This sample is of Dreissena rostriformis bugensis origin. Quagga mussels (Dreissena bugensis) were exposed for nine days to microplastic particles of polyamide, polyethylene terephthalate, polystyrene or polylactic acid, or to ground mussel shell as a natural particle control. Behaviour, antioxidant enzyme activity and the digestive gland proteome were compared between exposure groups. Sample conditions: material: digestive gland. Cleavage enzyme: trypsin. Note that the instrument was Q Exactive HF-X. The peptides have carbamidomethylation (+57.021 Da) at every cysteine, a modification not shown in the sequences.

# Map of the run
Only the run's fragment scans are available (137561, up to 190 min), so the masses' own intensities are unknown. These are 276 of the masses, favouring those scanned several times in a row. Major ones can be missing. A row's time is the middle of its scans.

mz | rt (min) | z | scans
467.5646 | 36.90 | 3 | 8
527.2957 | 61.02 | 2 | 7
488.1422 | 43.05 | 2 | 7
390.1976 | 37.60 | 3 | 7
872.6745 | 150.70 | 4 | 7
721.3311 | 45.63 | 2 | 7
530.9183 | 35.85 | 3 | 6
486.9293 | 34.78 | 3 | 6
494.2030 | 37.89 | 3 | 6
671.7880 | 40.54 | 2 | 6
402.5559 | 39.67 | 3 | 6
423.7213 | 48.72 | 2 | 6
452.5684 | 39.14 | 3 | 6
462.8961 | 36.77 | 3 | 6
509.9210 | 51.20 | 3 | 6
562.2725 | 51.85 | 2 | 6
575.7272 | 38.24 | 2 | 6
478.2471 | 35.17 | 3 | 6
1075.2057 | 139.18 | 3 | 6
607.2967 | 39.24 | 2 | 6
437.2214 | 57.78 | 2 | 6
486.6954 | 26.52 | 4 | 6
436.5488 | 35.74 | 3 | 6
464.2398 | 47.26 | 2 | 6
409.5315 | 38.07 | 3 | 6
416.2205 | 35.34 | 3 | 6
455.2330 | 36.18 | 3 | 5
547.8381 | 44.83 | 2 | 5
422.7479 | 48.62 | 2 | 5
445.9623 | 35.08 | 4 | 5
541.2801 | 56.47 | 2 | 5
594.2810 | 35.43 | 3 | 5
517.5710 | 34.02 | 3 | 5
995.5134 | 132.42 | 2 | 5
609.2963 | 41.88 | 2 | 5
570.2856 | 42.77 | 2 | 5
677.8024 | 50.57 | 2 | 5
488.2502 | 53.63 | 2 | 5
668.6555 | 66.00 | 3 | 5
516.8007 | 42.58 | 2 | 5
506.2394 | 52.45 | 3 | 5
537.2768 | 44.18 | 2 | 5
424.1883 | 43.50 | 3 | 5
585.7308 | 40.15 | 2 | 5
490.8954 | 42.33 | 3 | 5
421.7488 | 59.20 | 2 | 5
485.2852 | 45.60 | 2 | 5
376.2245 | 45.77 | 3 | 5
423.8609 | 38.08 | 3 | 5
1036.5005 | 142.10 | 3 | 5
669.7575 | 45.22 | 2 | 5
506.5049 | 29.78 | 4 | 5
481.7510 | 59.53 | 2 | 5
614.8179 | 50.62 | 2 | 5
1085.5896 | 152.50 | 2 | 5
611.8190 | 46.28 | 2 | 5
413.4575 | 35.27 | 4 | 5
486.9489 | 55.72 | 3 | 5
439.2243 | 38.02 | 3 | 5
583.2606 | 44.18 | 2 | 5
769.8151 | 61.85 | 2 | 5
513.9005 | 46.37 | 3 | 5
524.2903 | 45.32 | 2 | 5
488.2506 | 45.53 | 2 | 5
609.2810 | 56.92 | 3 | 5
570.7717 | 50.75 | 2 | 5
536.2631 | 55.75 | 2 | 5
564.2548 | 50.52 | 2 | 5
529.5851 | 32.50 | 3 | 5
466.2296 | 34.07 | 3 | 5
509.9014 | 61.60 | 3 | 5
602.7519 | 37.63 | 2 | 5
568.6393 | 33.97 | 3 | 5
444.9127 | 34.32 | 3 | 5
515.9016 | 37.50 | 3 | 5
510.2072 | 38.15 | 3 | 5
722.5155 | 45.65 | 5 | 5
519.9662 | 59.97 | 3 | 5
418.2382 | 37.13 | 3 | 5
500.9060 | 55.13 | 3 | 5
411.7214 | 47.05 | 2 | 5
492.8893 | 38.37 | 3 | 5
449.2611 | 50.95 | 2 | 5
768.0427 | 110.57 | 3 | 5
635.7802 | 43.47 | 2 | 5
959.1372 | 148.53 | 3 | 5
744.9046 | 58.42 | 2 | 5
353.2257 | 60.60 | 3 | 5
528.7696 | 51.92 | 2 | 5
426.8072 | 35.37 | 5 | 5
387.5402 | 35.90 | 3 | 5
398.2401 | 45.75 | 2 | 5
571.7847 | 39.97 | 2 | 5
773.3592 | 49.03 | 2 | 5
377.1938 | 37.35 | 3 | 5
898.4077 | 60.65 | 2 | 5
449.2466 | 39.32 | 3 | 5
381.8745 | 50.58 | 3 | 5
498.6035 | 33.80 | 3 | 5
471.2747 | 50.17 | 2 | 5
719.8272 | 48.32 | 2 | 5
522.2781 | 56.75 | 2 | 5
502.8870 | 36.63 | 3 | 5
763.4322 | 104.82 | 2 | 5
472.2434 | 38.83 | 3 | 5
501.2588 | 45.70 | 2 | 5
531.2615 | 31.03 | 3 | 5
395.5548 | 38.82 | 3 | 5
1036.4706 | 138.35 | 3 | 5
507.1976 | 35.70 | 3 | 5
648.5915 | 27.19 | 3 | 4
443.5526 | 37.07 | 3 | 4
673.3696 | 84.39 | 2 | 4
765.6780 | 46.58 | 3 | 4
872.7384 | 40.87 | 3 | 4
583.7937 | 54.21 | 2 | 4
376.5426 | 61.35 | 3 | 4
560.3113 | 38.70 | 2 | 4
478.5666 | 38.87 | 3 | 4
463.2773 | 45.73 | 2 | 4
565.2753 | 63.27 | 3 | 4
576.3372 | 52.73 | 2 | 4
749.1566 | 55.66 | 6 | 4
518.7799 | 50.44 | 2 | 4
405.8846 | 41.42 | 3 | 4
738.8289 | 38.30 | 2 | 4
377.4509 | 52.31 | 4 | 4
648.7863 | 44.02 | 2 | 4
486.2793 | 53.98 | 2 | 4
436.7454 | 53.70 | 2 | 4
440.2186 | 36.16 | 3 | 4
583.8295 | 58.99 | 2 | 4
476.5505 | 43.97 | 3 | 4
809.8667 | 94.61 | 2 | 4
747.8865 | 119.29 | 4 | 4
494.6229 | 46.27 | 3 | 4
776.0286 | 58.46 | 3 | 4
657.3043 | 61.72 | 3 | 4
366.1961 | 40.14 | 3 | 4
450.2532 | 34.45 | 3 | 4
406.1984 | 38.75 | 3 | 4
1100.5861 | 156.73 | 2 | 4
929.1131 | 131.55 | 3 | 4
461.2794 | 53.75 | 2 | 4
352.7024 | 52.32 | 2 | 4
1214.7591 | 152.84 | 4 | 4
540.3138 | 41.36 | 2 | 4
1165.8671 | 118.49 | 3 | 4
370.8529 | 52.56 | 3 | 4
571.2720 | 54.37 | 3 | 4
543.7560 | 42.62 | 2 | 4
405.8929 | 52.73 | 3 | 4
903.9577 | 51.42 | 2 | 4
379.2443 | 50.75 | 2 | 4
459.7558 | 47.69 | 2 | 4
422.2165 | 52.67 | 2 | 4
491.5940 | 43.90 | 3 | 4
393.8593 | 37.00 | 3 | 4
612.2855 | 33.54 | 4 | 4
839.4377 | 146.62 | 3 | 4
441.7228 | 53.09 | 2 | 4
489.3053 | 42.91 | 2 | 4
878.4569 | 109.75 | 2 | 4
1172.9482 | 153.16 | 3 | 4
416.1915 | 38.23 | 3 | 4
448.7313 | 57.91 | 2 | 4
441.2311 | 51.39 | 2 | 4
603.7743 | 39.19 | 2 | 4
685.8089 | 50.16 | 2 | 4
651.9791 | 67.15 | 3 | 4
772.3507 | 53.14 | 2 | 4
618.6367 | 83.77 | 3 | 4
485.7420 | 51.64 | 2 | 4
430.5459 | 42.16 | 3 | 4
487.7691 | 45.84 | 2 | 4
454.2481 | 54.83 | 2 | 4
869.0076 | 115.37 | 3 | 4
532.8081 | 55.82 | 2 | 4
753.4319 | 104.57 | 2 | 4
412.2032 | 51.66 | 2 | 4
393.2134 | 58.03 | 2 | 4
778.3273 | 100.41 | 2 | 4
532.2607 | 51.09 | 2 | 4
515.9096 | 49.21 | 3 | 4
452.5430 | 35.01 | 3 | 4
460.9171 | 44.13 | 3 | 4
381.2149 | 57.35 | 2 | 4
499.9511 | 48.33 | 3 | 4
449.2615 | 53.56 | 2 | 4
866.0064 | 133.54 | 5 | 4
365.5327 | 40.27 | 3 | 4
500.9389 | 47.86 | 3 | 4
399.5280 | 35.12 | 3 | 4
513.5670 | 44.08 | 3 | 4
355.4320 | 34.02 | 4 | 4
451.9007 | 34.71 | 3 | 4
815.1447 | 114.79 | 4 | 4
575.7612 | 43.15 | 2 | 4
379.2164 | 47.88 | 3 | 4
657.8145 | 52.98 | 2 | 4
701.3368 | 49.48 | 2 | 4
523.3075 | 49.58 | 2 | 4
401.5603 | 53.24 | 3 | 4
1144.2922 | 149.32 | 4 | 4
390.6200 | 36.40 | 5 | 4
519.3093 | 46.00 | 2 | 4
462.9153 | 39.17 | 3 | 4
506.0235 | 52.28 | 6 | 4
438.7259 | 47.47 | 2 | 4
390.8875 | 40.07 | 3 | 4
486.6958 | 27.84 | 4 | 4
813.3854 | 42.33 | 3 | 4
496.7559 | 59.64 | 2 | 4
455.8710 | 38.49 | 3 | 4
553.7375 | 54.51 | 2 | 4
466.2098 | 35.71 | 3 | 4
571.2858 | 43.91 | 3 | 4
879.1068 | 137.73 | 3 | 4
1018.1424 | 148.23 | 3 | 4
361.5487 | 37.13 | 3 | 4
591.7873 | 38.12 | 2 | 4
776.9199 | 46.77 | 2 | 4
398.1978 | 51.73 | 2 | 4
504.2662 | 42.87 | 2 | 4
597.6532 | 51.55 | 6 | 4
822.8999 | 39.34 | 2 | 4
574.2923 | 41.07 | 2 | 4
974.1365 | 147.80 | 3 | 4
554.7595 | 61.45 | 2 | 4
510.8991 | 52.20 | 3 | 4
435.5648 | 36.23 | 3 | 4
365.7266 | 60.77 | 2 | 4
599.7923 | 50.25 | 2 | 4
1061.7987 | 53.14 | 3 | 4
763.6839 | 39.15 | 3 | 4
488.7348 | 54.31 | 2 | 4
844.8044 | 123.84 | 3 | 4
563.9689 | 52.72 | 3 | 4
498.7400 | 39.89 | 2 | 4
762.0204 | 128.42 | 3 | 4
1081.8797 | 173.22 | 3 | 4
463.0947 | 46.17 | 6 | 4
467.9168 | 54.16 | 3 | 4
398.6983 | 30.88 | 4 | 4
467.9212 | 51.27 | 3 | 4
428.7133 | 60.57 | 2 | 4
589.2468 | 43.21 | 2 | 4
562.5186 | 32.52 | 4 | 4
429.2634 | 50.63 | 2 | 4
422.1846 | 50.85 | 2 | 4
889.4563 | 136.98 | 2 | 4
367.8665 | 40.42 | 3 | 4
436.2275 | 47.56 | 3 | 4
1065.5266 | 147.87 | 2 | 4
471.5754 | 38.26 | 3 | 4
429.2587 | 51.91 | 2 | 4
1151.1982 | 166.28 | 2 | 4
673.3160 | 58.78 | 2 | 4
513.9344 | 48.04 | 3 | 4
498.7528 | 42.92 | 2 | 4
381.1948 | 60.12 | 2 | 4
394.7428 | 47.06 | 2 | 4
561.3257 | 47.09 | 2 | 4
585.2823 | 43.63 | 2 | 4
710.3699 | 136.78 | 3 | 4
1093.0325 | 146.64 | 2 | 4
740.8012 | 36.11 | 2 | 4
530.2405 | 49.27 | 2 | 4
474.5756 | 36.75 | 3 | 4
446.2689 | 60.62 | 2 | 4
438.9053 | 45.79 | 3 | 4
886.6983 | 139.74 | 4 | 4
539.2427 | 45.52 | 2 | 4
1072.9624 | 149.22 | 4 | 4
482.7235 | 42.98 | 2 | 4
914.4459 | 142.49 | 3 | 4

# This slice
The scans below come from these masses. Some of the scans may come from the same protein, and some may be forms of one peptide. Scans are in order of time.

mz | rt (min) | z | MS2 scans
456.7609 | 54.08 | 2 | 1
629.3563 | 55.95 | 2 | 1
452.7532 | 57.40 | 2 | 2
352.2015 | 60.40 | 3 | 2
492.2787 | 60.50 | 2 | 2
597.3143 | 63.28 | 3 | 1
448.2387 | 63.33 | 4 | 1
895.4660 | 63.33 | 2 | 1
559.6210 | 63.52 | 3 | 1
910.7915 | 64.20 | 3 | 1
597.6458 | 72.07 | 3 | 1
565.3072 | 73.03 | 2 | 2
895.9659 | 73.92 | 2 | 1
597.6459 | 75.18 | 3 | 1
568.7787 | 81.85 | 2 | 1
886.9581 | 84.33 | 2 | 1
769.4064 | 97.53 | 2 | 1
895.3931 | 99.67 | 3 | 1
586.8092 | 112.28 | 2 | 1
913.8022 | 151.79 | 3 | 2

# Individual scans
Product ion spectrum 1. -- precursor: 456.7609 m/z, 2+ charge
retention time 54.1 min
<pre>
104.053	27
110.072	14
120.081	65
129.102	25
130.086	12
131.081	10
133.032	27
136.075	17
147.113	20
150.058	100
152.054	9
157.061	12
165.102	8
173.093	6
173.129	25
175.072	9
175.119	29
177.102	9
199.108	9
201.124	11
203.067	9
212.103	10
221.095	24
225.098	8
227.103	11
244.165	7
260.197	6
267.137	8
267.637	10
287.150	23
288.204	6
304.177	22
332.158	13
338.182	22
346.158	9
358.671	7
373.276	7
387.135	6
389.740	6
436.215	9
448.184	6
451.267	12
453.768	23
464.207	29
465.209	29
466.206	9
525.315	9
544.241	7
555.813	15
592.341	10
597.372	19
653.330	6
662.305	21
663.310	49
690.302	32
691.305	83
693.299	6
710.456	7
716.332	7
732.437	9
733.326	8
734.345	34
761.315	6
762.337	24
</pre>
Identified fragments: 147.113: y1 +K, 260.197: y2 +I, 597.372: y5 +SHL, 710.456: y6 +I, 203.067: b2 +SD, 653.330: b6, 129.102: y1-H2O, 130.086: y1-NH3, 175.072: a2, 110.072: Imm-H
Sequences that fit: {"SDISHLIK": 0.75}
From: Tetratricopeptide SHNi-TPR domain-containing protein (DPMN_192605, A0A9D3Y3S3, Dreissena polymorpha), if the peptide is right

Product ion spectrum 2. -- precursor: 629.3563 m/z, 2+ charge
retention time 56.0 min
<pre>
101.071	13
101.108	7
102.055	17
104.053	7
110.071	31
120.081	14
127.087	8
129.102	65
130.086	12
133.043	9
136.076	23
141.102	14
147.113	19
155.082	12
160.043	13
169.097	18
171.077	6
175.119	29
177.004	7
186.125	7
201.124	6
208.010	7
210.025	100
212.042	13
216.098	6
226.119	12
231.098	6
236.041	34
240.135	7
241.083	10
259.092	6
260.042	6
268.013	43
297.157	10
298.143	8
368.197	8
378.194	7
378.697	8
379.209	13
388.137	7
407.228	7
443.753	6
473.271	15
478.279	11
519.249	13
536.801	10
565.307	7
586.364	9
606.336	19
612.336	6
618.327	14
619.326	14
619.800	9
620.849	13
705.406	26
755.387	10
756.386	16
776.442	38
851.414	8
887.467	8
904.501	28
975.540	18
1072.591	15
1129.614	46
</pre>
Identified fragments: 175.119: y1 +R, 379.209: y3 +FG, 478.279: y4 +V, 606.336: y5 +Q, 705.406: y6 +V, 776.442: y7 +A, 904.501: y8 +Q, 975.540: y9 +A, 1072.591: y10 +P, 536.801: y10(2+), 1129.614: y11 +G, 565.307: y11(2+), 186.125: b2 +KG, 887.467: y8-NH3, 169.097: b2-NH3, 101.108: a1, 620.849: prec-NH3(2+), 226.119: GPA internal, 297.157: PAQ internal, 101.071: Imm-Q, 120.081: Imm-F
Sequences that fit: {"KGPAQAVQVFGR": 0.99}
From: Small ribosomal subunit protein uS9 (DPMN_006283, A0A9D4MRP1, Dreissena polymorpha)

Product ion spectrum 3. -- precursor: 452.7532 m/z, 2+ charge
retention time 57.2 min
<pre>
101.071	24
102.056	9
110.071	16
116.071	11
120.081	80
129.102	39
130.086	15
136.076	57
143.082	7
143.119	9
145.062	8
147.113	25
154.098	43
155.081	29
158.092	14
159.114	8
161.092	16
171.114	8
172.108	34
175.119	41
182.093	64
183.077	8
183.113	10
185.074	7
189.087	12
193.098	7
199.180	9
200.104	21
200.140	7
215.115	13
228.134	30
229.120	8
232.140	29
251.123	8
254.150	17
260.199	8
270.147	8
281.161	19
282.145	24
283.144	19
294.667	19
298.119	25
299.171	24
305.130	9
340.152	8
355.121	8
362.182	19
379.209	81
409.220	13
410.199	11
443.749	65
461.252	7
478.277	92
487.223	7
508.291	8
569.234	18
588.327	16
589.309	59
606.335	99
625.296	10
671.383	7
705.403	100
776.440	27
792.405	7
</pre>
Relative to scan 2, this peptide measures about 353.21 Da lighter. Shared peaks include that scan's y1, y3, y4, y5, y6 and y7.
Identified fragments: 175.119: y1 +R, 232.140: y2 +G, 379.209: y3 +F, 478.277: y4 +V, 606.335: y5 +Q, 705.403: y6 +V, 776.440: y7 +A, 200.104: b2 +QA, 299.171: b3 +V, 158.092: y1-NH3, 215.115: y2-NH3, 362.182: y3-NH3, 461.252: y4-NH3, 589.309: y5-NH3, 182.093: b2-H2O, 183.077: b2-NH3, 281.161: b3-H2O, 282.145: b3-NH3, 409.220: b4-H2O, 410.199: b4-NH3, 508.291: b5-H2O, 101.071: a1, 172.108: a2, 443.749: prec-H2O(2+), 143.119: AV-CO internal, 171.114: AV internal, 200.140: VQ-CO internal, 228.134: VQ internal, 120.081: Imm-F
Sequences that fit: {"QAVQVFGR": 0.99}
From: Small ribosomal subunit protein uS9 (DPMN_006283, A0A9D4MRP1, Dreissena polymorpha)

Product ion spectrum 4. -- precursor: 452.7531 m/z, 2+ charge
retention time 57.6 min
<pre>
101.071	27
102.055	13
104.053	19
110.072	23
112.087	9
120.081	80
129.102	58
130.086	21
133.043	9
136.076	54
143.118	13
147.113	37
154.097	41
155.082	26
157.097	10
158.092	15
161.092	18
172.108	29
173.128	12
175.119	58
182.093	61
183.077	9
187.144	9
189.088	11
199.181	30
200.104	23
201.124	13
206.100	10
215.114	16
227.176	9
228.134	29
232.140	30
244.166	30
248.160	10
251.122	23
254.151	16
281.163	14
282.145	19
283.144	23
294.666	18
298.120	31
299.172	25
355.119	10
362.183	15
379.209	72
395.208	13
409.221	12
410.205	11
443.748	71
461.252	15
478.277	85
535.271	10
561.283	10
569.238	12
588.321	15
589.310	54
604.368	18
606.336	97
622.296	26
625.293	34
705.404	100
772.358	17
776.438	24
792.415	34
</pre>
Same precursor as scan 3 and at about the same time. Recurring here: that scan's b3, y1, y2, y3, y4, y5, y6 and y7.
Identified fragments: 175.119: y1 +R, 232.140: y2 +G, 379.209: y3 +F, 478.277: y4 +V, 606.336: y5 +Q, 705.404: y6 +V, 776.438: y7 +A, 200.104: b2 +QA, 299.172: b3 +V, 158.092: y1-NH3, 215.114: y2-NH3, 362.183: y3-NH3, 461.252: y4-NH3, 589.310: y5-NH3, 182.093: b2-H2O, 183.077: b2-NH3, 281.163: b3-H2O, 282.145: b3-NH3, 409.221: b4-H2O, 410.205: b4-NH3, 101.071: a1, 172.108: a2, 443.748: prec-H2O(2+), 228.134: VQ internal, 112.087: Imm-R-NH3, 120.081: Imm-F
Sequences that fit: {"QAVQVFGR": 0.99}
From: Small ribosomal subunit protein uS9 (DPMN_006283, A0A9D4MRP1, Dreissena polymorpha)

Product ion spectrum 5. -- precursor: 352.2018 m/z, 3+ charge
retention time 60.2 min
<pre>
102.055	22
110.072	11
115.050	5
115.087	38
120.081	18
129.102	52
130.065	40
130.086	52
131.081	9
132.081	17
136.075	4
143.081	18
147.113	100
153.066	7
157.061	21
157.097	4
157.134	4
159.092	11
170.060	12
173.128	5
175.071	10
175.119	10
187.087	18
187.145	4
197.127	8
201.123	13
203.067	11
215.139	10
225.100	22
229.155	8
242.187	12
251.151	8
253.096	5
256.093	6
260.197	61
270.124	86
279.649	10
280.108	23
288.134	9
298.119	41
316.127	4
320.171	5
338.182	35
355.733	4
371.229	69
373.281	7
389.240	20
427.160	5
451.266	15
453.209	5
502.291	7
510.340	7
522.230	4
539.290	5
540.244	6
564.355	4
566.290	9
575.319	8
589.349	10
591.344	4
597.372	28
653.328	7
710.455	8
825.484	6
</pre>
Identified fragments: 147.113: y1 +K, 260.197: y2 +I, 373.281: y3 +L, 187.145: y3(2+), 510.340: y4 +H, 597.372: y5 +S, 710.455: y6 +I, 355.733: y6(2+), 825.484: y7 +D, 143.081: b2 +AA, 129.102: y1-H2O, 130.086: y1-NH3, 242.187: y2-H2O, 115.087: a2, 320.171: ISH-H2O internal, 338.182: ISH internal, 451.266: ISHL internal, 453.209: DISH internal, 110.072: Imm-H
Sequences that fit: {"AASDISHLIK": 0.99}
From: Tetratricopeptide SHNi-TPR domain-containing protein (DPMN_192605, A0A9D3Y3S3, Dreissena polymorpha)

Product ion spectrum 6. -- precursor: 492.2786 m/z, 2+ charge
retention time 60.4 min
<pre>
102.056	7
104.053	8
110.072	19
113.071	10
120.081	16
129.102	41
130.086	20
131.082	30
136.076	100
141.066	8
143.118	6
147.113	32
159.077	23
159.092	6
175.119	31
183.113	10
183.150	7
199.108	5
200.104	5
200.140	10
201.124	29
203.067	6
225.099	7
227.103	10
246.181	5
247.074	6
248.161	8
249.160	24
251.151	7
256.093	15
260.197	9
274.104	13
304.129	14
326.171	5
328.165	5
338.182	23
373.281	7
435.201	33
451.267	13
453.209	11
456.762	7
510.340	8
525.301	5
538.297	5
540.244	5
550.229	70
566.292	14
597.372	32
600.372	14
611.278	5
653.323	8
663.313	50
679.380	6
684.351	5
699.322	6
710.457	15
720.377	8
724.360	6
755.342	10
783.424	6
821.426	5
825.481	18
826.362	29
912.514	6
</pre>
Compared with scan 5, the neutral mass is about 71.04 Da lighter. The peaks in common include that scan's y1, y2, y3, y4, y5, y6 and y7.
Identified fragments: 147.113: y1 +K, 260.197: y2 +I, 373.281: y3 +L, 510.340: y4 +H, 597.372: y5 +S, 710.457: y6 +I, 825.481: y7 +D, 912.514: y8 +S, 456.762: y8(2+), 159.077: b2 +AS, 274.104: b3 +D, 611.278: b6 +ISH, 724.360: b7 +L, 129.102: y1-H2O, 130.086: y1-NH3, 141.066: b2-H2O, 256.093: b3-H2O, 131.082: a2, 338.182: ISH internal, 451.267: ISHL internal, 453.209: DISH internal, 110.072: Imm-H
Sequences that fit: {"ASDISHLIK": 0.99}
From: Tetratricopeptide SHNi-TPR domain-containing protein (DPMN_192605, A0A9D3Y3S3, Dreissena polymorpha)

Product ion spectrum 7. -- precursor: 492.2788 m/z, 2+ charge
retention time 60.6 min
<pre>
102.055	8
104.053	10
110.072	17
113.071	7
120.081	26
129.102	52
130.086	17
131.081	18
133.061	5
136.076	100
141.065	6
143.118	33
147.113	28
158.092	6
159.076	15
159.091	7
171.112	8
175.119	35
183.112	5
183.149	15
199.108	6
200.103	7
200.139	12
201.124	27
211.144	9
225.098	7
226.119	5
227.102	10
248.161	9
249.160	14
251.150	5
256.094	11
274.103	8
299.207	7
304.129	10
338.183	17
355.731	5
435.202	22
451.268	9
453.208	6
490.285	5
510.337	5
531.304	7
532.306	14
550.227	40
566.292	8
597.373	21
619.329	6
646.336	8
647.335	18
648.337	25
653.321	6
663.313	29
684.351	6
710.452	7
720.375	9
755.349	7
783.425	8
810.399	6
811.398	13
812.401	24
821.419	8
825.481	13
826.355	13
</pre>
Same precursor as scan 6 and at about the same time. Shared peaks include scan 6's b2, b3, y1, y4, y5, y6 and y7.
Identified fragments: 147.113: y1 +K, 510.337: y4 +HLI, 597.373: y5 +S, 710.452: y6 +I, 355.731: y6(2+), 825.481: y7 +D, 159.076: b2 +AS, 274.103: b3 +D, 129.102: y1-H2O, 130.086: y1-NH3, 141.065: b2-H2O, 256.094: b3-H2O, 131.081: a2, 110.072: Imm-H
Sequences that fit: {"ASDISHLIK": 0.99}
From: Tetratricopeptide SHNi-TPR domain-containing protein (DPMN_192605, A0A9D3Y3S3, Dreissena polymorpha)

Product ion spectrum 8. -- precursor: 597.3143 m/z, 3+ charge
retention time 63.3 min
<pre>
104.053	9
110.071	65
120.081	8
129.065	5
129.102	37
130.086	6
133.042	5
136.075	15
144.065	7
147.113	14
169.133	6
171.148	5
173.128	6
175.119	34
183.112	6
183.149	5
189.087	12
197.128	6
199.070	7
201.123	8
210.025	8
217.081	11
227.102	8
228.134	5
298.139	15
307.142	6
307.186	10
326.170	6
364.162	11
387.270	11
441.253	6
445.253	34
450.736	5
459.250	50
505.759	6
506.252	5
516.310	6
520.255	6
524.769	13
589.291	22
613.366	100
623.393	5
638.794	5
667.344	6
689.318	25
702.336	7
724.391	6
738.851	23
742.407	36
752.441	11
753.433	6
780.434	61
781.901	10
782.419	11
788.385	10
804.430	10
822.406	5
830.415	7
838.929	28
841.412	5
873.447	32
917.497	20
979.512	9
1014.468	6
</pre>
Identified fragments: 175.119: y1 +R, 387.270: y3 +VL, 516.310: y4 +E, 613.366: y5 +P, 307.186: y5(2+), 742.407: y6 +E, 873.447: y7 +M, 505.759: y8(2+) +H, 781.901: y13(2+), 838.929: y14(2+) +N, 228.134: b2 +IN, 441.253: b4 +GR, 780.434: b7 +PIE, 917.497: b8 +H, 459.250: b8(2+), 524.769: b9(2+) +M, 589.291: b10(2+) +E, 702.336: b12(2+) +PE, 724.391: y6-H2O, 830.415: y14-NH3(2+), 450.736: b8-NH3(2+), 752.441: a7, 227.102: EP internal, 326.170: PEV internal, 104.053: Imm-M, 110.071: Imm-H
Sequences that fit: {"INGRPIEHMEPEVLR": 0.99}
From: Small ribosomal subunit protein uS9 (DPMN_006283, A0A9D4MRP1, Dreissena polymorpha)

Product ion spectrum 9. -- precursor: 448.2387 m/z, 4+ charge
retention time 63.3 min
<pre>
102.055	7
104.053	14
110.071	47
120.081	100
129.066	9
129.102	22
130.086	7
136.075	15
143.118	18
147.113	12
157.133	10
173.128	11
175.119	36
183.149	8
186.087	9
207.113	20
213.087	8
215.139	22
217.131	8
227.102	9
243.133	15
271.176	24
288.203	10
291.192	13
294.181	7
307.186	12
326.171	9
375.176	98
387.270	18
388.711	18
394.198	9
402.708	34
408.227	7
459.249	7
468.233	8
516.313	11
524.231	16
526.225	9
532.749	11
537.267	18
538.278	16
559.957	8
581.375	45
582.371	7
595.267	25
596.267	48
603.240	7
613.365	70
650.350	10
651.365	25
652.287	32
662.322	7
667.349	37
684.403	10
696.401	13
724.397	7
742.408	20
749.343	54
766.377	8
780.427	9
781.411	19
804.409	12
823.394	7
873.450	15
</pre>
Same neutral mass as scan 8, in a different charge state and at about the same time. The peaks in common include that scan's b8(2+), y1, y3, y4, y5, y5(2+), y6 and y7.
Identified fragments: 175.119: y1 +R, 288.203: y2 +L, 387.270: y3 +V, 516.313: y4 +E, 613.365: y5 +P, 307.186: y5(2+), 742.408: y6 +E, 873.450: y7 +M, 780.427: b7, 459.249: b8(2+) +H, 271.176: y2-NH3, 724.397: y6-H2O, 326.171: PEV internal, 102.055: Imm-E, 104.053: Imm-M, 110.071: Imm-H
Sequences that fit: {"INGRPIEHMEPEVLR": 0.99}
From: Small ribosomal subunit protein uS9 (DPMN_006283, A0A9D4MRP1, Dreissena polymorpha)

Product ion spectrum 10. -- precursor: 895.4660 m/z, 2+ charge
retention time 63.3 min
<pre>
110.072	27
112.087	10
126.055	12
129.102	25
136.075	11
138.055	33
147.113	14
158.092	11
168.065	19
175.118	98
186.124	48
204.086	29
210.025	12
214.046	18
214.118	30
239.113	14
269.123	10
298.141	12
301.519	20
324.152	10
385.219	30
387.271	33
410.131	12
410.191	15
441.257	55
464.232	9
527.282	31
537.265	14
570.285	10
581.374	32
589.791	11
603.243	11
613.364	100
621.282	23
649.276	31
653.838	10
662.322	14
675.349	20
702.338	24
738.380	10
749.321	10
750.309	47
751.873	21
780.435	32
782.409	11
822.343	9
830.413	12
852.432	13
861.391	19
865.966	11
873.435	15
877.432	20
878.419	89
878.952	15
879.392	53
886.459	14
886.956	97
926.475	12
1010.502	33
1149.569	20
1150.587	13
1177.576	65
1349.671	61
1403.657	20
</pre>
Same neutral mass as scan 8, at another charge and at about the same time. Recurring here: scan 8's b4, b7, b12(2+), y1, y3 and y5.
Identified fragments: 175.118: y1 +R, 387.271: y3 +VL, 613.364: y5 +PE, 1010.502: y8 +HME, 570.285: y9(2+) +E, 1349.671: y11 +PI, 675.349: y11(2+), 441.257: b4, 780.435: b7 +PIE, 1177.576: b10 +HME, 1403.657: b12 +PE, 702.338: b12(2+), 751.873: b13(2+) +V, 158.092: y1-NH3, 830.413: y14-NH3(2+), 886.459: prec-H2O(2+), 886.956: prec-NH3(2+), 110.072: Imm-H, 112.087: Imm-R-NH3
Sequences that fit: {"INGRPIEHMEPEVLR": 0.90}
From: Small ribosomal subunit protein uS9 (DPMN_006283, A0A9D4MRP1, Dreissena polymorpha)

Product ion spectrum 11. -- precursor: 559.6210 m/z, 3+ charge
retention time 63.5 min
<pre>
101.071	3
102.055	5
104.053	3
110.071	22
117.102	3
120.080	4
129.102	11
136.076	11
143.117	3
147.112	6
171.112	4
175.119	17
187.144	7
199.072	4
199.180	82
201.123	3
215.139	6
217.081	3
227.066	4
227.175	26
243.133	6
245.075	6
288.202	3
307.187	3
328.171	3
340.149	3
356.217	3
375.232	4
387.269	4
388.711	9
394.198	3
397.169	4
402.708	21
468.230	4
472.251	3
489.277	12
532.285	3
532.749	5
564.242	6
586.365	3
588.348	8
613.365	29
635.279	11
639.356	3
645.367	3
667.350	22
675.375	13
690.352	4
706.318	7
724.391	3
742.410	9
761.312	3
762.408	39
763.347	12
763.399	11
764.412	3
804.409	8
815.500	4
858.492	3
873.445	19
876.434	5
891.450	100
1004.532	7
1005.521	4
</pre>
Compared with scan 10, this peptide measures about 113.08 Da lighter. Shared peaks include that scan's y1, y3 and y5. Moved by the same mass: scan 10's b4 to 328.171 (b3 here), b7 to 667.350 (b6 here).
Identified fragments: 175.119: y1 +R, 288.202: y2 +L, 387.269: y3 +V, 613.365: y5 +PE, 307.187: y5(2+), 742.410: y6 +E, 873.445: y7 +M, 328.171: b3 +NGR, 667.350: b6 +PIE, 804.409: b7 +H, 402.708: b7(2+), 468.230: b8(2+) +M, 532.749: b9(2+) +E, 724.391: y6-H2O, 394.198: b7-NH3(2+), 639.356: a6, 102.055: Imm-E, 104.053: Imm-M, 110.071: Imm-H
Sequences that fit: {"NGRPIEHMEPEVLR": 0.99}
From: Small ribosomal subunit protein uS9 (DPMN_006283, A0A9D4MRP1, Dreissena polymorpha)

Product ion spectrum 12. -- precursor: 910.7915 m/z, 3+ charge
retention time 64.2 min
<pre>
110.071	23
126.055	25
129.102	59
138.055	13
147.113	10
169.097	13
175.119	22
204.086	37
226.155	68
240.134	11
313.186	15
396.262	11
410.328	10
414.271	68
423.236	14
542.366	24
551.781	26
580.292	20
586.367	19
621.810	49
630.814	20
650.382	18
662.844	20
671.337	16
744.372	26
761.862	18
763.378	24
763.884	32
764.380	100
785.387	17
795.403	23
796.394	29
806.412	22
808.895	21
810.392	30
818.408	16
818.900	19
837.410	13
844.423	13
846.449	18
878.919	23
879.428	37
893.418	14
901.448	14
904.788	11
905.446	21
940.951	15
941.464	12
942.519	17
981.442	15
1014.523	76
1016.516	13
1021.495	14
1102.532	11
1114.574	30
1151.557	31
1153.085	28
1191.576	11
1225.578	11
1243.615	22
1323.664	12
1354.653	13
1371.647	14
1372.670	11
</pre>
Identified fragments: none
Sequences that fit: no confident match

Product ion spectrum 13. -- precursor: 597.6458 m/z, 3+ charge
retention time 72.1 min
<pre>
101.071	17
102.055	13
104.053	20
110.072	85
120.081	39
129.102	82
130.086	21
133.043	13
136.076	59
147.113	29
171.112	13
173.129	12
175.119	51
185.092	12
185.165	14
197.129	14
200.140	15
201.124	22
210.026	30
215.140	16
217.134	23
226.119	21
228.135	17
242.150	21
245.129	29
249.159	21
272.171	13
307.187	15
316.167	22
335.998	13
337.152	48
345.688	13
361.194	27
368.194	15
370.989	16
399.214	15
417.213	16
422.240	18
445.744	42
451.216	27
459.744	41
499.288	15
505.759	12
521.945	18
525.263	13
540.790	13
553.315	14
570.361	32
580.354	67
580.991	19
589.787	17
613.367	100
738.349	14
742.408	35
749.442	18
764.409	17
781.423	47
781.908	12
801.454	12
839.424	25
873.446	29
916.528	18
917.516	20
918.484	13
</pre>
Compared with scan 9, this peptide measures about 0.99 Da heavier. Shared peaks include scan 9's y1, y5, y5(2+), y6 and y7. Shifted by that mass, divided by the ion's charge: that scan's b7 to 781.423, b8(2+) to 459.744.
Identified fragments: 175.119: y1 +R, 613.367: y5, 307.187: y5(2+), 742.408: y6 +E, 873.446: y7 +M, 505.759: y8(2+) +H, 781.908: y13(2+), 839.424: y14(2+) +N(+0.98), 781.423: b7, 918.484: b8 +H, 459.744: b8(2+), 525.263: b9(2+) +M, 589.787: b10(2+) +E, 499.288: y4-NH3, 201.124: a2, 102.055: Imm-E, 104.053: Imm-M, 110.072: Imm-H
Sequences that fit: {"IN(+0.98)GRPIEHMEPEVLR": 0.95}
From: Small ribosomal subunit protein uS9 (DPMN_006283, A0A9D4MRP1, Dreissena polymorpha)

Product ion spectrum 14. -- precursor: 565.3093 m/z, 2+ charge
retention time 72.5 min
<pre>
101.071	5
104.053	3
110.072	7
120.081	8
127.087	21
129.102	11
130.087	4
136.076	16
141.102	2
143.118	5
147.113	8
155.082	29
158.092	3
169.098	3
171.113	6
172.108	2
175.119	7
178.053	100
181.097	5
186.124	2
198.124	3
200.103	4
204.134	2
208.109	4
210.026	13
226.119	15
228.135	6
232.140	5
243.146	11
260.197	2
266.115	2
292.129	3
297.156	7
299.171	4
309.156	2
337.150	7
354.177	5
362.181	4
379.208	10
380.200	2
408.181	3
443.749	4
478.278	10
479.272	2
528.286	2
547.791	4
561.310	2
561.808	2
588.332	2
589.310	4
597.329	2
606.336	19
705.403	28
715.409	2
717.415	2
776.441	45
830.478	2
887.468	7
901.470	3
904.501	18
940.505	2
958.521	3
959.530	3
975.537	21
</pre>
Relative to scan 2, the neutral mass is about 128.09 Da lighter. Shared peaks include that scan's y1, y3, y4, y5, y6, y7, y8 and y9.
Identified fragments: 175.119: y1 +R, 232.140: y2 +G, 379.208: y3 +F, 478.278: y4 +V, 606.336: y5 +Q, 705.403: y6 +V, 776.441: y7 +A, 904.501: y8 +Q, 975.537: y9 +A, 155.082: b2 +GP, 226.119: b3 +A, 354.177: b4 +Q, 158.092: y1-NH3, 362.181: y3-NH3, 589.310: y5-NH3, 887.468: y8-NH3, 528.286: y10-NH3(2+), 208.109: b3-H2O, 337.150: b4-NH3, 127.087: a2, 198.124: a3, 141.102: PA-CO internal, 143.118: AV-CO internal, 169.098: PA internal, 171.113: AV internal, 172.108: AQ-CO internal, 200.103: AQ internal, 228.135: VQ internal, 297.156: PAQ internal, 299.171: QAV internal, 101.071: Imm-Q, 120.081: Imm-F
Sequences that fit: {"GPAQAVQVFGR": 0.99}
From: Small ribosomal subunit protein uS9 (DPMN_006283, A0A9D4MRP1, Dreissena polymorpha)

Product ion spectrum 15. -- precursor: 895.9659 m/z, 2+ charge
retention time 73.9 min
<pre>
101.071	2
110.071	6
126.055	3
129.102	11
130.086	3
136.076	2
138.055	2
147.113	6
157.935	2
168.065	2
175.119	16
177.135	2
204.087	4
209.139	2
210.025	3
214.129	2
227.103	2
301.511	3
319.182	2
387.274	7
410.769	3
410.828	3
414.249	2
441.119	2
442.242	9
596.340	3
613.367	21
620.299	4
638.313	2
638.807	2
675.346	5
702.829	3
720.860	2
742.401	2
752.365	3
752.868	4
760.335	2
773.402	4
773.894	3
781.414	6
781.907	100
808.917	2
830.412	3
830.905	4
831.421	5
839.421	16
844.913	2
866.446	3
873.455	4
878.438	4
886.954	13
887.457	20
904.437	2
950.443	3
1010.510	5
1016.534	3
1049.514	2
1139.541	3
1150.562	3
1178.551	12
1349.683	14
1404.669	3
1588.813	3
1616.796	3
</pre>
The same neutral mass as scan 13, at another charge, but 2 min later. Recurring here: scan 13's b7, y1, y5, y6, y7, y13(2+) and y14(2+).
Identified fragments: 175.119: y1 +R, 387.274: y3 +VL, 613.367: y5 +PE, 742.401: y6 +E, 873.455: y7 +M, 1010.510: y8 +H, 1139.541: y9 +E, 1349.683: y11 +PI, 675.346: y11(2+), 781.907: y13(2+) +GR, 839.421: y14(2+) +N(+0.98), 442.242: b4, 781.414: b7 +PIE, 1049.514: b9 +HM, 1178.551: b10 +E, 638.313: b11(2+) +P, 1404.669: b12 +E, 702.829: b12(2+), 752.365: b13(2+) +V, 1616.796: b14 +L, 808.917: b14(2+), 596.340: y5-NH3, 773.402: y13-NH3(2+), 830.412: y14-H2O(2+), 830.905: y14-NH3(2+), 414.249: a4, 1150.562: a10, 1588.813: a14, 886.954: prec-H2O(2+), 887.457: prec-NH3(2+), 214.129: GR internal, 227.103: EP internal, 110.071: Imm-H, 752.868: b13(2+)+i
Sequences that fit: {"IN(+0.98)GRPIEHMEPEVLR": 0.99}
From: Small ribosomal subunit protein uS9 (DPMN_006283, A0A9D4MRP1, Dreissena polymorpha)

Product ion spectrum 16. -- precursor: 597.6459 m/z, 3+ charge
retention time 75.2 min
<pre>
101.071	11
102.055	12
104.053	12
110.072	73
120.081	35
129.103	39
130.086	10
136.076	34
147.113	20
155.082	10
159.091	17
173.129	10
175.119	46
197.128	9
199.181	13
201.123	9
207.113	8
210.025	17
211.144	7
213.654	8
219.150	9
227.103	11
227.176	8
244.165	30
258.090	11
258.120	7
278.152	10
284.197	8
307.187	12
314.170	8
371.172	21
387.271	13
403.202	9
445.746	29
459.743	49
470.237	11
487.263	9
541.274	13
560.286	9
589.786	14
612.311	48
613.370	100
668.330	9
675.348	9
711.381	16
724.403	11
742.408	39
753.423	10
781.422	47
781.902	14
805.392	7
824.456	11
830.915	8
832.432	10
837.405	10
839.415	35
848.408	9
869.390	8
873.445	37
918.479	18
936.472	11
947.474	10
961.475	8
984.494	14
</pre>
The same precursor as scan 13, but 3 min later. Recurring here: scan 13's b10(2+), y1, y5, y5(2+), y6, y7, y13(2+) and y14(2+).
Identified fragments: 175.119: y1 +R, 387.271: y3 +VL, 613.370: y5 +PE, 307.187: y5(2+), 742.408: y6 +E, 873.445: y7 +M, 675.348: y11(2+), 781.902: y13(2+) +GR, 839.415: y14(2+) +N(+0.98), 781.422: b7, 918.479: b8 +H, 459.743: b8(2+), 589.786: b10(2+) +ME, 724.403: y6-H2O, 830.915: y14-NH3(2+), 201.123: a2, 753.423: a7, 211.144: PI internal, 227.103: EP internal, 102.055: Imm-E, 104.053: Imm-M, 110.072: Imm-H
Sequences that fit: {"IN(+0.98)GRPIEHMEPEVLR": 0.98}
From: Small ribosomal subunit protein uS9 (DPMN_006283, A0A9D4MRP1, Dreissena polymorpha)

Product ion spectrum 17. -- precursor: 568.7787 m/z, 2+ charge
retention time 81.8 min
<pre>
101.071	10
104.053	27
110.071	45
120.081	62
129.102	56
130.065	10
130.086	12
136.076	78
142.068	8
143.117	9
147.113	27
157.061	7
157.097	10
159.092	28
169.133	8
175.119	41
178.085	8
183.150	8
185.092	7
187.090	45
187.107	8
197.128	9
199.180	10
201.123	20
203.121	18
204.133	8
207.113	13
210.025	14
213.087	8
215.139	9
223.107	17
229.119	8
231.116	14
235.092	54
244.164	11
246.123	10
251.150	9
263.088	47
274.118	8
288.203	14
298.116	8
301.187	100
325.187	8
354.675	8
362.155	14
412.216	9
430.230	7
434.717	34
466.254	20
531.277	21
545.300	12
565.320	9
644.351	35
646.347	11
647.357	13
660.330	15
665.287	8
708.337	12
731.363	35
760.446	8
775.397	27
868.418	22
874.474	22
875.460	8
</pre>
Identified fragments: 147.113: y1 +K, 204.133: y2 +G, 301.187: y3 +P, 430.230: y4 +E, 531.277: y5 +T, 644.351: y6 +I, 775.397: y7 +M, 874.474: y8 +V, 263.088: b2 +MM, 362.155: b3 +V, 129.102: y1-H2O, 130.086: y1-NH3, 187.107: y2-NH3, 412.216: y4-H2O, 235.092: a2, 104.053: Imm-M
Sequences that fit: {"MMVMITEPGK": 0.99}
From: EMC1 first beta-propeller domain-containing protein (DPMN_125826, A0A9D4JXJ8, Dreissena polymorpha)

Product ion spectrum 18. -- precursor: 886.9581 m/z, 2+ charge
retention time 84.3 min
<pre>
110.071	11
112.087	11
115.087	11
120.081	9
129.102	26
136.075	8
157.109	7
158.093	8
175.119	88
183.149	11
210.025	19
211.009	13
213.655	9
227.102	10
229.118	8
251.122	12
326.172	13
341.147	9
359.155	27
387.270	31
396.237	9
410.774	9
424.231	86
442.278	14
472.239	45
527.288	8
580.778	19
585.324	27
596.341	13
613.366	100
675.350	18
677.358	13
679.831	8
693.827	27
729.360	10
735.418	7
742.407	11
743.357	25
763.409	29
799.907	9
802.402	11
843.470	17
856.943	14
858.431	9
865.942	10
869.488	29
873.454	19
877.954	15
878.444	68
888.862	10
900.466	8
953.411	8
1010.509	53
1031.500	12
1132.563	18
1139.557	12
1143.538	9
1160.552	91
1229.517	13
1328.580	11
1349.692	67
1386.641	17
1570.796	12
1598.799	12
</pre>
Against scan 10, the neutral mass is about 17.02 Da lighter. Shared peaks include that scan's y1, y3, y5, y8, y11 and y11(2+). Shifted by that mass, divided by the ion's charge: that scan's b4 to 424.231, b7 to 763.409, b10 to 1160.552, b12 to 1386.641, b12(2+) to 693.827.
Identified fragments: 175.119: y1 +R, 387.270: y3 +VL, 613.366: y5 +PE, 742.407: y6 +E, 873.454: y7 +M, 1010.509: y8 +H, 1139.557: y9 +E, 1349.692: y11 +PI, 675.350: y11(2+), 424.231: b4, 763.409: b7 +PIE, 900.466: b8 +H, 1031.500: b9 +M, 1160.552: b10 +E, 580.778: b10(2+), 1386.641: b12 +PE, 693.827: b12(2+), 743.357: b13(2+) +V, 1598.799: b14 +L, 799.907: b14(2+), 157.109: y1-H2O, 158.093: y1-NH3, 596.341: y5-NH3, 1143.538: b10-NH3, 396.237: a4, 735.418: a7, 1132.563: a10, 1570.796: a14, 877.954: prec-H2O(2+), 878.444: prec-NH3(2+), 227.102: EP internal, 229.118: EV internal, 326.172: PEV internal, 110.071: Imm-H, 112.087: Imm-R-NH3
Sequences that fit: {"IN(-17.03)GRPIEHMEPEVLR": 0.70}
From: Small ribosomal subunit protein uS9 (DPMN_006283, A0A9D4MRP1, Dreissena polymorpha), if the peptide is right

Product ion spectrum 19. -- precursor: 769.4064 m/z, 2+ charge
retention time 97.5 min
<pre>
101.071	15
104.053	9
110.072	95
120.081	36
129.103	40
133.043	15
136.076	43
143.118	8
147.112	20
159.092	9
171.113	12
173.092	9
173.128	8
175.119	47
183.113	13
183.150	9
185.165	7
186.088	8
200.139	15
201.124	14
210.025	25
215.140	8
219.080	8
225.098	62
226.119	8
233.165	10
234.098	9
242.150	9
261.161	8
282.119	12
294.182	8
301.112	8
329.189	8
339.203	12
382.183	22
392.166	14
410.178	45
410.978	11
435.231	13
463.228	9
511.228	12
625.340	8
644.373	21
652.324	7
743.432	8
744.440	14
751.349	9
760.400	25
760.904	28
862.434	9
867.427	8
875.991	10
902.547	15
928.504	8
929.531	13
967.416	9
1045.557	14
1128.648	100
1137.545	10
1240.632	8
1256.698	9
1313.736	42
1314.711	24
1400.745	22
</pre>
Identified fragments: 175.119: y1 +R, 902.547: y8, 1128.648: y10 +PE, 1256.698: y11 +Q, 1313.736: y12 +G, 1400.745: y13 +S, 225.098: b2 +HS, 282.119: b3 +G, 410.178: b4 +Q, 967.416: b9, 392.166: b4-H2O, 382.183: a4, 760.400: prec-H2O(2+), 760.904: prec-NH3(2+), 186.088: GQ internal, 219.080: MS internal, 226.119: QP internal, 101.071: Imm-Q, 104.053: Imm-M, 110.072: Imm-H
Sequences that fit: {"HSGQPELMSVILAR": 0.90}
From: EMC1 first beta-propeller domain-containing protein (DPMN_125826, A0A9D4JXJ8, Dreissena polymorpha)

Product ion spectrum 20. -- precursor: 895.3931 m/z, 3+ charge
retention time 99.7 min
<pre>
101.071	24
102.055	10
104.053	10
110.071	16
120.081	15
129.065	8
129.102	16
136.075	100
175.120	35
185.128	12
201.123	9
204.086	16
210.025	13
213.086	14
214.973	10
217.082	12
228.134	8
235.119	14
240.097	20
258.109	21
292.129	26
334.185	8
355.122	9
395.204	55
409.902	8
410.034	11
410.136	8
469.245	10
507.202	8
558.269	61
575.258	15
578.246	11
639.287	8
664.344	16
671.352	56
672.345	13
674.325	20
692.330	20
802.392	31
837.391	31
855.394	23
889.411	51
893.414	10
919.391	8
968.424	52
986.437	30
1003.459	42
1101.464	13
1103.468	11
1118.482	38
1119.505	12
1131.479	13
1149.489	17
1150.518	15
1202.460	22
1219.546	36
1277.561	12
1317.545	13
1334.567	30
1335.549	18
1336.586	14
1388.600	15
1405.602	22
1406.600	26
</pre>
Identified fragments: 175.120: y1 +R, 395.204: y3 +GY, 558.269: y4 +Y, 671.352: y5 +L, 802.392: y6 +M, 889.411: y7 +S, 1003.459: y8 +N, 1118.482: y9 +D, 1219.546: y10 +T, 1334.567: y11 +D, 1405.602: y12 +A, 986.437: y8-NH3, 1101.464: y9-NH3, 1317.545: y11-NH3, 1388.600: y12-NH3, 217.082: DT internal, 235.119: PH internal, 292.129: YQ internal, 334.185: PHV internal, 101.071: Imm-Q, 104.053: Imm-M, 110.071: Imm-H, 136.075: Imm-Y, 1406.600: y12+i
Sequences that fit: {"DQTPHVYM(+15.99)YQADTDNSMLYGYR": 0.90}
From: EMC1 first beta-propeller domain-containing protein (DPMN_125826, A0A9D4JXJ8, Dreissena polymorpha)

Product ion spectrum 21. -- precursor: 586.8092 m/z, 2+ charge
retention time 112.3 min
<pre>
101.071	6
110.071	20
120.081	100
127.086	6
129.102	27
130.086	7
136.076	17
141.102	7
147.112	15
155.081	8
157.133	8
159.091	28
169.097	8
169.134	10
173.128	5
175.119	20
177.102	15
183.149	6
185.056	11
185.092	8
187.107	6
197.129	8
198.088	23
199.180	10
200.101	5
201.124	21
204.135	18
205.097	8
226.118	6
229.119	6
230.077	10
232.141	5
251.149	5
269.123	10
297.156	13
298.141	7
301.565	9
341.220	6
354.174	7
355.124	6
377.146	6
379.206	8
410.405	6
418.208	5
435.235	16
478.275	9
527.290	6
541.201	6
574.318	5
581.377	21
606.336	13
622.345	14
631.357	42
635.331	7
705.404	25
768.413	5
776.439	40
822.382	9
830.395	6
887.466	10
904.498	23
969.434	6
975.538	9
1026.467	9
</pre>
Relative to scan 14, the neutral mass is about 43.00 Da heavier. Shared peaks include that scan's y2, y3, y4, y5, y6, y7, y8 and y9. Shifted by that mass: that scan's b2 to 198.088, b3 to 269.123.
Identified fragments: 175.119: y1 +R, 232.141: y2 +G, 379.206: y3 +F, 478.275: y4 +V, 606.336: y5 +Q, 705.404: y6 +V, 776.439: y7 +A, 904.498: y8 +Q, 975.538: y9 +A, 198.088: b2 +(+43.01)-GP, 269.123: b3 +A, 887.466: y8-NH3, 297.156: PAQ internal, 101.071: Imm-Q, 120.081: Imm-F
Sequences that fit: {"(+43.01)-GPAQAVQVFGR": 0.80}
From: Small ribosomal subunit protein uS9 (DPMN_006283, A0A9D4MRP1, Dreissena polymorpha), if the peptide is right

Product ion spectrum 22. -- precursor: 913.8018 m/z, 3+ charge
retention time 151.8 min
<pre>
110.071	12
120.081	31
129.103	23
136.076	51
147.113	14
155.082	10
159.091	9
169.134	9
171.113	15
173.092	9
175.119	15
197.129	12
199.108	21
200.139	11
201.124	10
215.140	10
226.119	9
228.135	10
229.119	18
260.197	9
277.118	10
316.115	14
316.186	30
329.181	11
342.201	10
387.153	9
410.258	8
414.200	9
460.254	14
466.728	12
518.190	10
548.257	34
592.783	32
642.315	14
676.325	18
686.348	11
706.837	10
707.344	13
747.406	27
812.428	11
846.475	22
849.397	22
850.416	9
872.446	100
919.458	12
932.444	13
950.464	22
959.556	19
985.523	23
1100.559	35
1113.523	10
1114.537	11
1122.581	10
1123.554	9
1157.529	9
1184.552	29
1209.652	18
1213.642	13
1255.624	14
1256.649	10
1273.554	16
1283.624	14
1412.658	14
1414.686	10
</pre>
Identified fragments: 147.113: y1 +K, 460.254: y4 +NQA, 676.325: y6 +SE, 872.446: y8 +PV, 985.523: y9 +L, 1100.559: y10 +D, 1213.642: y11 +L, 686.348: b6, 849.397: b7 +Y, 950.464: b8 +T, 1113.523: b9 +Y, 1184.552: b10 +A, 592.783: b10(2+), 1283.624: b11 +V, 642.315: b11(2+), 1412.658: b12 +E, 706.837: b12(2+), 129.103: y1-H2O, 200.139: y2-H2O, 201.124: y2-NH3, 329.181: y3-NH3, 932.444: b8-H2O, 466.728: b8-H2O(2+), 548.257: b9-H2O(2+), 1255.624: a11, 169.134: PV-CO internal, 171.113: AV internal, 197.129: PV internal, 229.119: VE internal, 342.201: VEL internal, 136.076: Imm-Y, 707.344: b12(2+)+i
Sequences that fit: {"REESLAYTYAVELLDLPVSENQAK selected as M+1": 0.99}
From: EMC1 first beta-propeller domain-containing protein (DPMN_125826, A0A9D4JXJ8, Dreissena polymorpha)

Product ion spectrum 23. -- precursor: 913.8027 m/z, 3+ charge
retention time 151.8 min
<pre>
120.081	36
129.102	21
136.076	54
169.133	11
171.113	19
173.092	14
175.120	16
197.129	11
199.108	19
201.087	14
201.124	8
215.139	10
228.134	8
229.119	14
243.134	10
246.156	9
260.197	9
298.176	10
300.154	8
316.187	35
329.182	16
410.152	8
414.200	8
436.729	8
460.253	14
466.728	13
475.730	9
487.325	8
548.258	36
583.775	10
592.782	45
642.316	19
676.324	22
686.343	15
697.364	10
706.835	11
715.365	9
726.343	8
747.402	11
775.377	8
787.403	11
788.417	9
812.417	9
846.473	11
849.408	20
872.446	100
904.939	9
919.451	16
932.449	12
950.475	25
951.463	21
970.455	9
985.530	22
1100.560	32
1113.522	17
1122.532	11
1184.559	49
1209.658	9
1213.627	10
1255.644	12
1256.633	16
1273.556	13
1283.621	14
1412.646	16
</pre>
Identified fragments: 460.253: y4, 676.324: y6 +SE, 872.446: y8 +PV, 436.729: y8(2+), 985.530: y9 +L, 1100.560: y10 +D, 1213.627: y11 +L, 686.343: b6, 849.408: b7 +Y, 475.730: b8(2+) +T, 1113.522: b9 +Y, 1184.559: b10 +A, 592.782: b10(2+), 1283.621: b11 +V, 642.316: b11(2+), 1412.646: b12 +E, 706.835: b12(2+), 129.102: y1-H2O, 201.124: y2-NH3, 329.182: y3-NH3, 932.449: b8-H2O, 466.728: b8-H2O(2+), 548.258: b9-H2O(2+), 583.775: b10-H2O(2+), 169.133: PV-CO internal, 171.113: AV internal, 197.129: PV internal, 215.139: EL-CO internal, 229.119: VE internal, 243.134: EL internal, 300.154: AVE internal, 136.076: Imm-Y
Sequences that fit: {"REESLAYTYAVELLDLPVSENQAK selected as M+1": 0.99}
From: EMC1 first beta-propeller domain-containing protein (DPMN_125826, A0A9D4JXJ8, Dreissena polymorpha)

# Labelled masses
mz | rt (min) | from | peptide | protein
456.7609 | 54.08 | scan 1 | SDISHLIK (uncertain) | Tetratricopeptide SHNi-TPR domain-containing protein (A0A9D3Y3S3), if the peptide is right
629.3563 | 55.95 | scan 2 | KGPAQAVQVFGR | Small ribosomal subunit protein uS9 (A0A9D4MRP1)
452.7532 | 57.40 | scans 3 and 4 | QAVQVFGR | Small ribosomal subunit protein uS9 (A0A9D4MRP1)
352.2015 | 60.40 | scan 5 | AASDISHLIK | Tetratricopeptide SHNi-TPR domain-containing protein (A0A9D3Y3S3)
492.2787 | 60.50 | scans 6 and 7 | ASDISHLIK | Tetratricopeptide SHNi-TPR domain-containing protein (A0A9D3Y3S3)
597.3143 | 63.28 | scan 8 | INGRPIEHMEPEVLR | Small ribosomal subunit protein uS9 (A0A9D4MRP1)
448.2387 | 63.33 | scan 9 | INGRPIEHMEPEVLR | Small ribosomal subunit protein uS9 (A0A9D4MRP1)
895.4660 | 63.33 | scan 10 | INGRPIEHMEPEVLR | Small ribosomal subunit protein uS9 (A0A9D4MRP1)
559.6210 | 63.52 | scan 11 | NGRPIEHMEPEVLR | Small ribosomal subunit protein uS9 (A0A9D4MRP1)
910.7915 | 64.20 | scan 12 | unknown | -
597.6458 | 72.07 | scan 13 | IN(+0.98)GRPIEHMEPEVLR | Small ribosomal subunit protein uS9 (A0A9D4MRP1)
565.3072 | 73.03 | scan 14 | GPAQAVQVFGR | Small ribosomal subunit protein uS9 (A0A9D4MRP1)
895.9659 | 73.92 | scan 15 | IN(+0.98)GRPIEHMEPEVLR | Small ribosomal subunit protein uS9 (A0A9D4MRP1)
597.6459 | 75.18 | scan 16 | IN(+0.98)GRPIEHMEPEVLR | Small ribosomal subunit protein uS9 (A0A9D4MRP1)
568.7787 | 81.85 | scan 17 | MMVMITEPGK | EMC1 first beta-propeller domain-containing protein (A0A9D4JXJ8)
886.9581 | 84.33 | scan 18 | IN(-17.03)GRPIEHMEPEVLR (uncertain) | Small ribosomal subunit protein uS9 (A0A9D4MRP1), if the peptide is right
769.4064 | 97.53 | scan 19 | HSGQPELMSVILAR | EMC1 first beta-propeller domain-containing protein (A0A9D4JXJ8)
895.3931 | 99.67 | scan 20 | DQTPHVYM(+15.99)YQADTDNSMLYGYR | EMC1 first beta-propeller domain-containing protein (A0A9D4JXJ8)
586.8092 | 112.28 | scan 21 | (+43.01)-GPAQAVQVFGR (uncertain) | Small ribosomal subunit protein uS9 (A0A9D4MRP1), if the peptide is right
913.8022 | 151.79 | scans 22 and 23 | REESLAYTYAVELLDLPVSENQAK selected as M+1 | EMC1 first beta-propeller domain-containing protein (A0A9D4JXJ8)

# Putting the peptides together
- Scans 2, 3, 4, 8, 9, 10, 11, 13, 14, 15 and 16: 5 peptides of Small ribosomal subunit protein uS9 (DPMN_006283, A0A9D4MRP1, Dreissena polymorpha). These scans cover residues 4-15 and 34-48 of its 146 residues. Scans 18 and 21 may belong here too.
- Scans 5, 6 and 7: 2 peptides of Tetratricopeptide SHNi-TPR domain-containing protein (DPMN_192605, A0A9D3Y3S3, Dreissena polymorpha). These scans cover residues 607-616 of its 663 residues. Scan 1 may belong here too.
- Scans 17, 19, 20, 22 and 23: 4 peptides of EMC1 first beta-propeller domain-containing protein (DPMN_125826, A0A9D4JXJ8, Dreissena polymorpha). These scans cover residues 686-699, 748-771, 840-849 and 1027-1048 of its 1142 residues.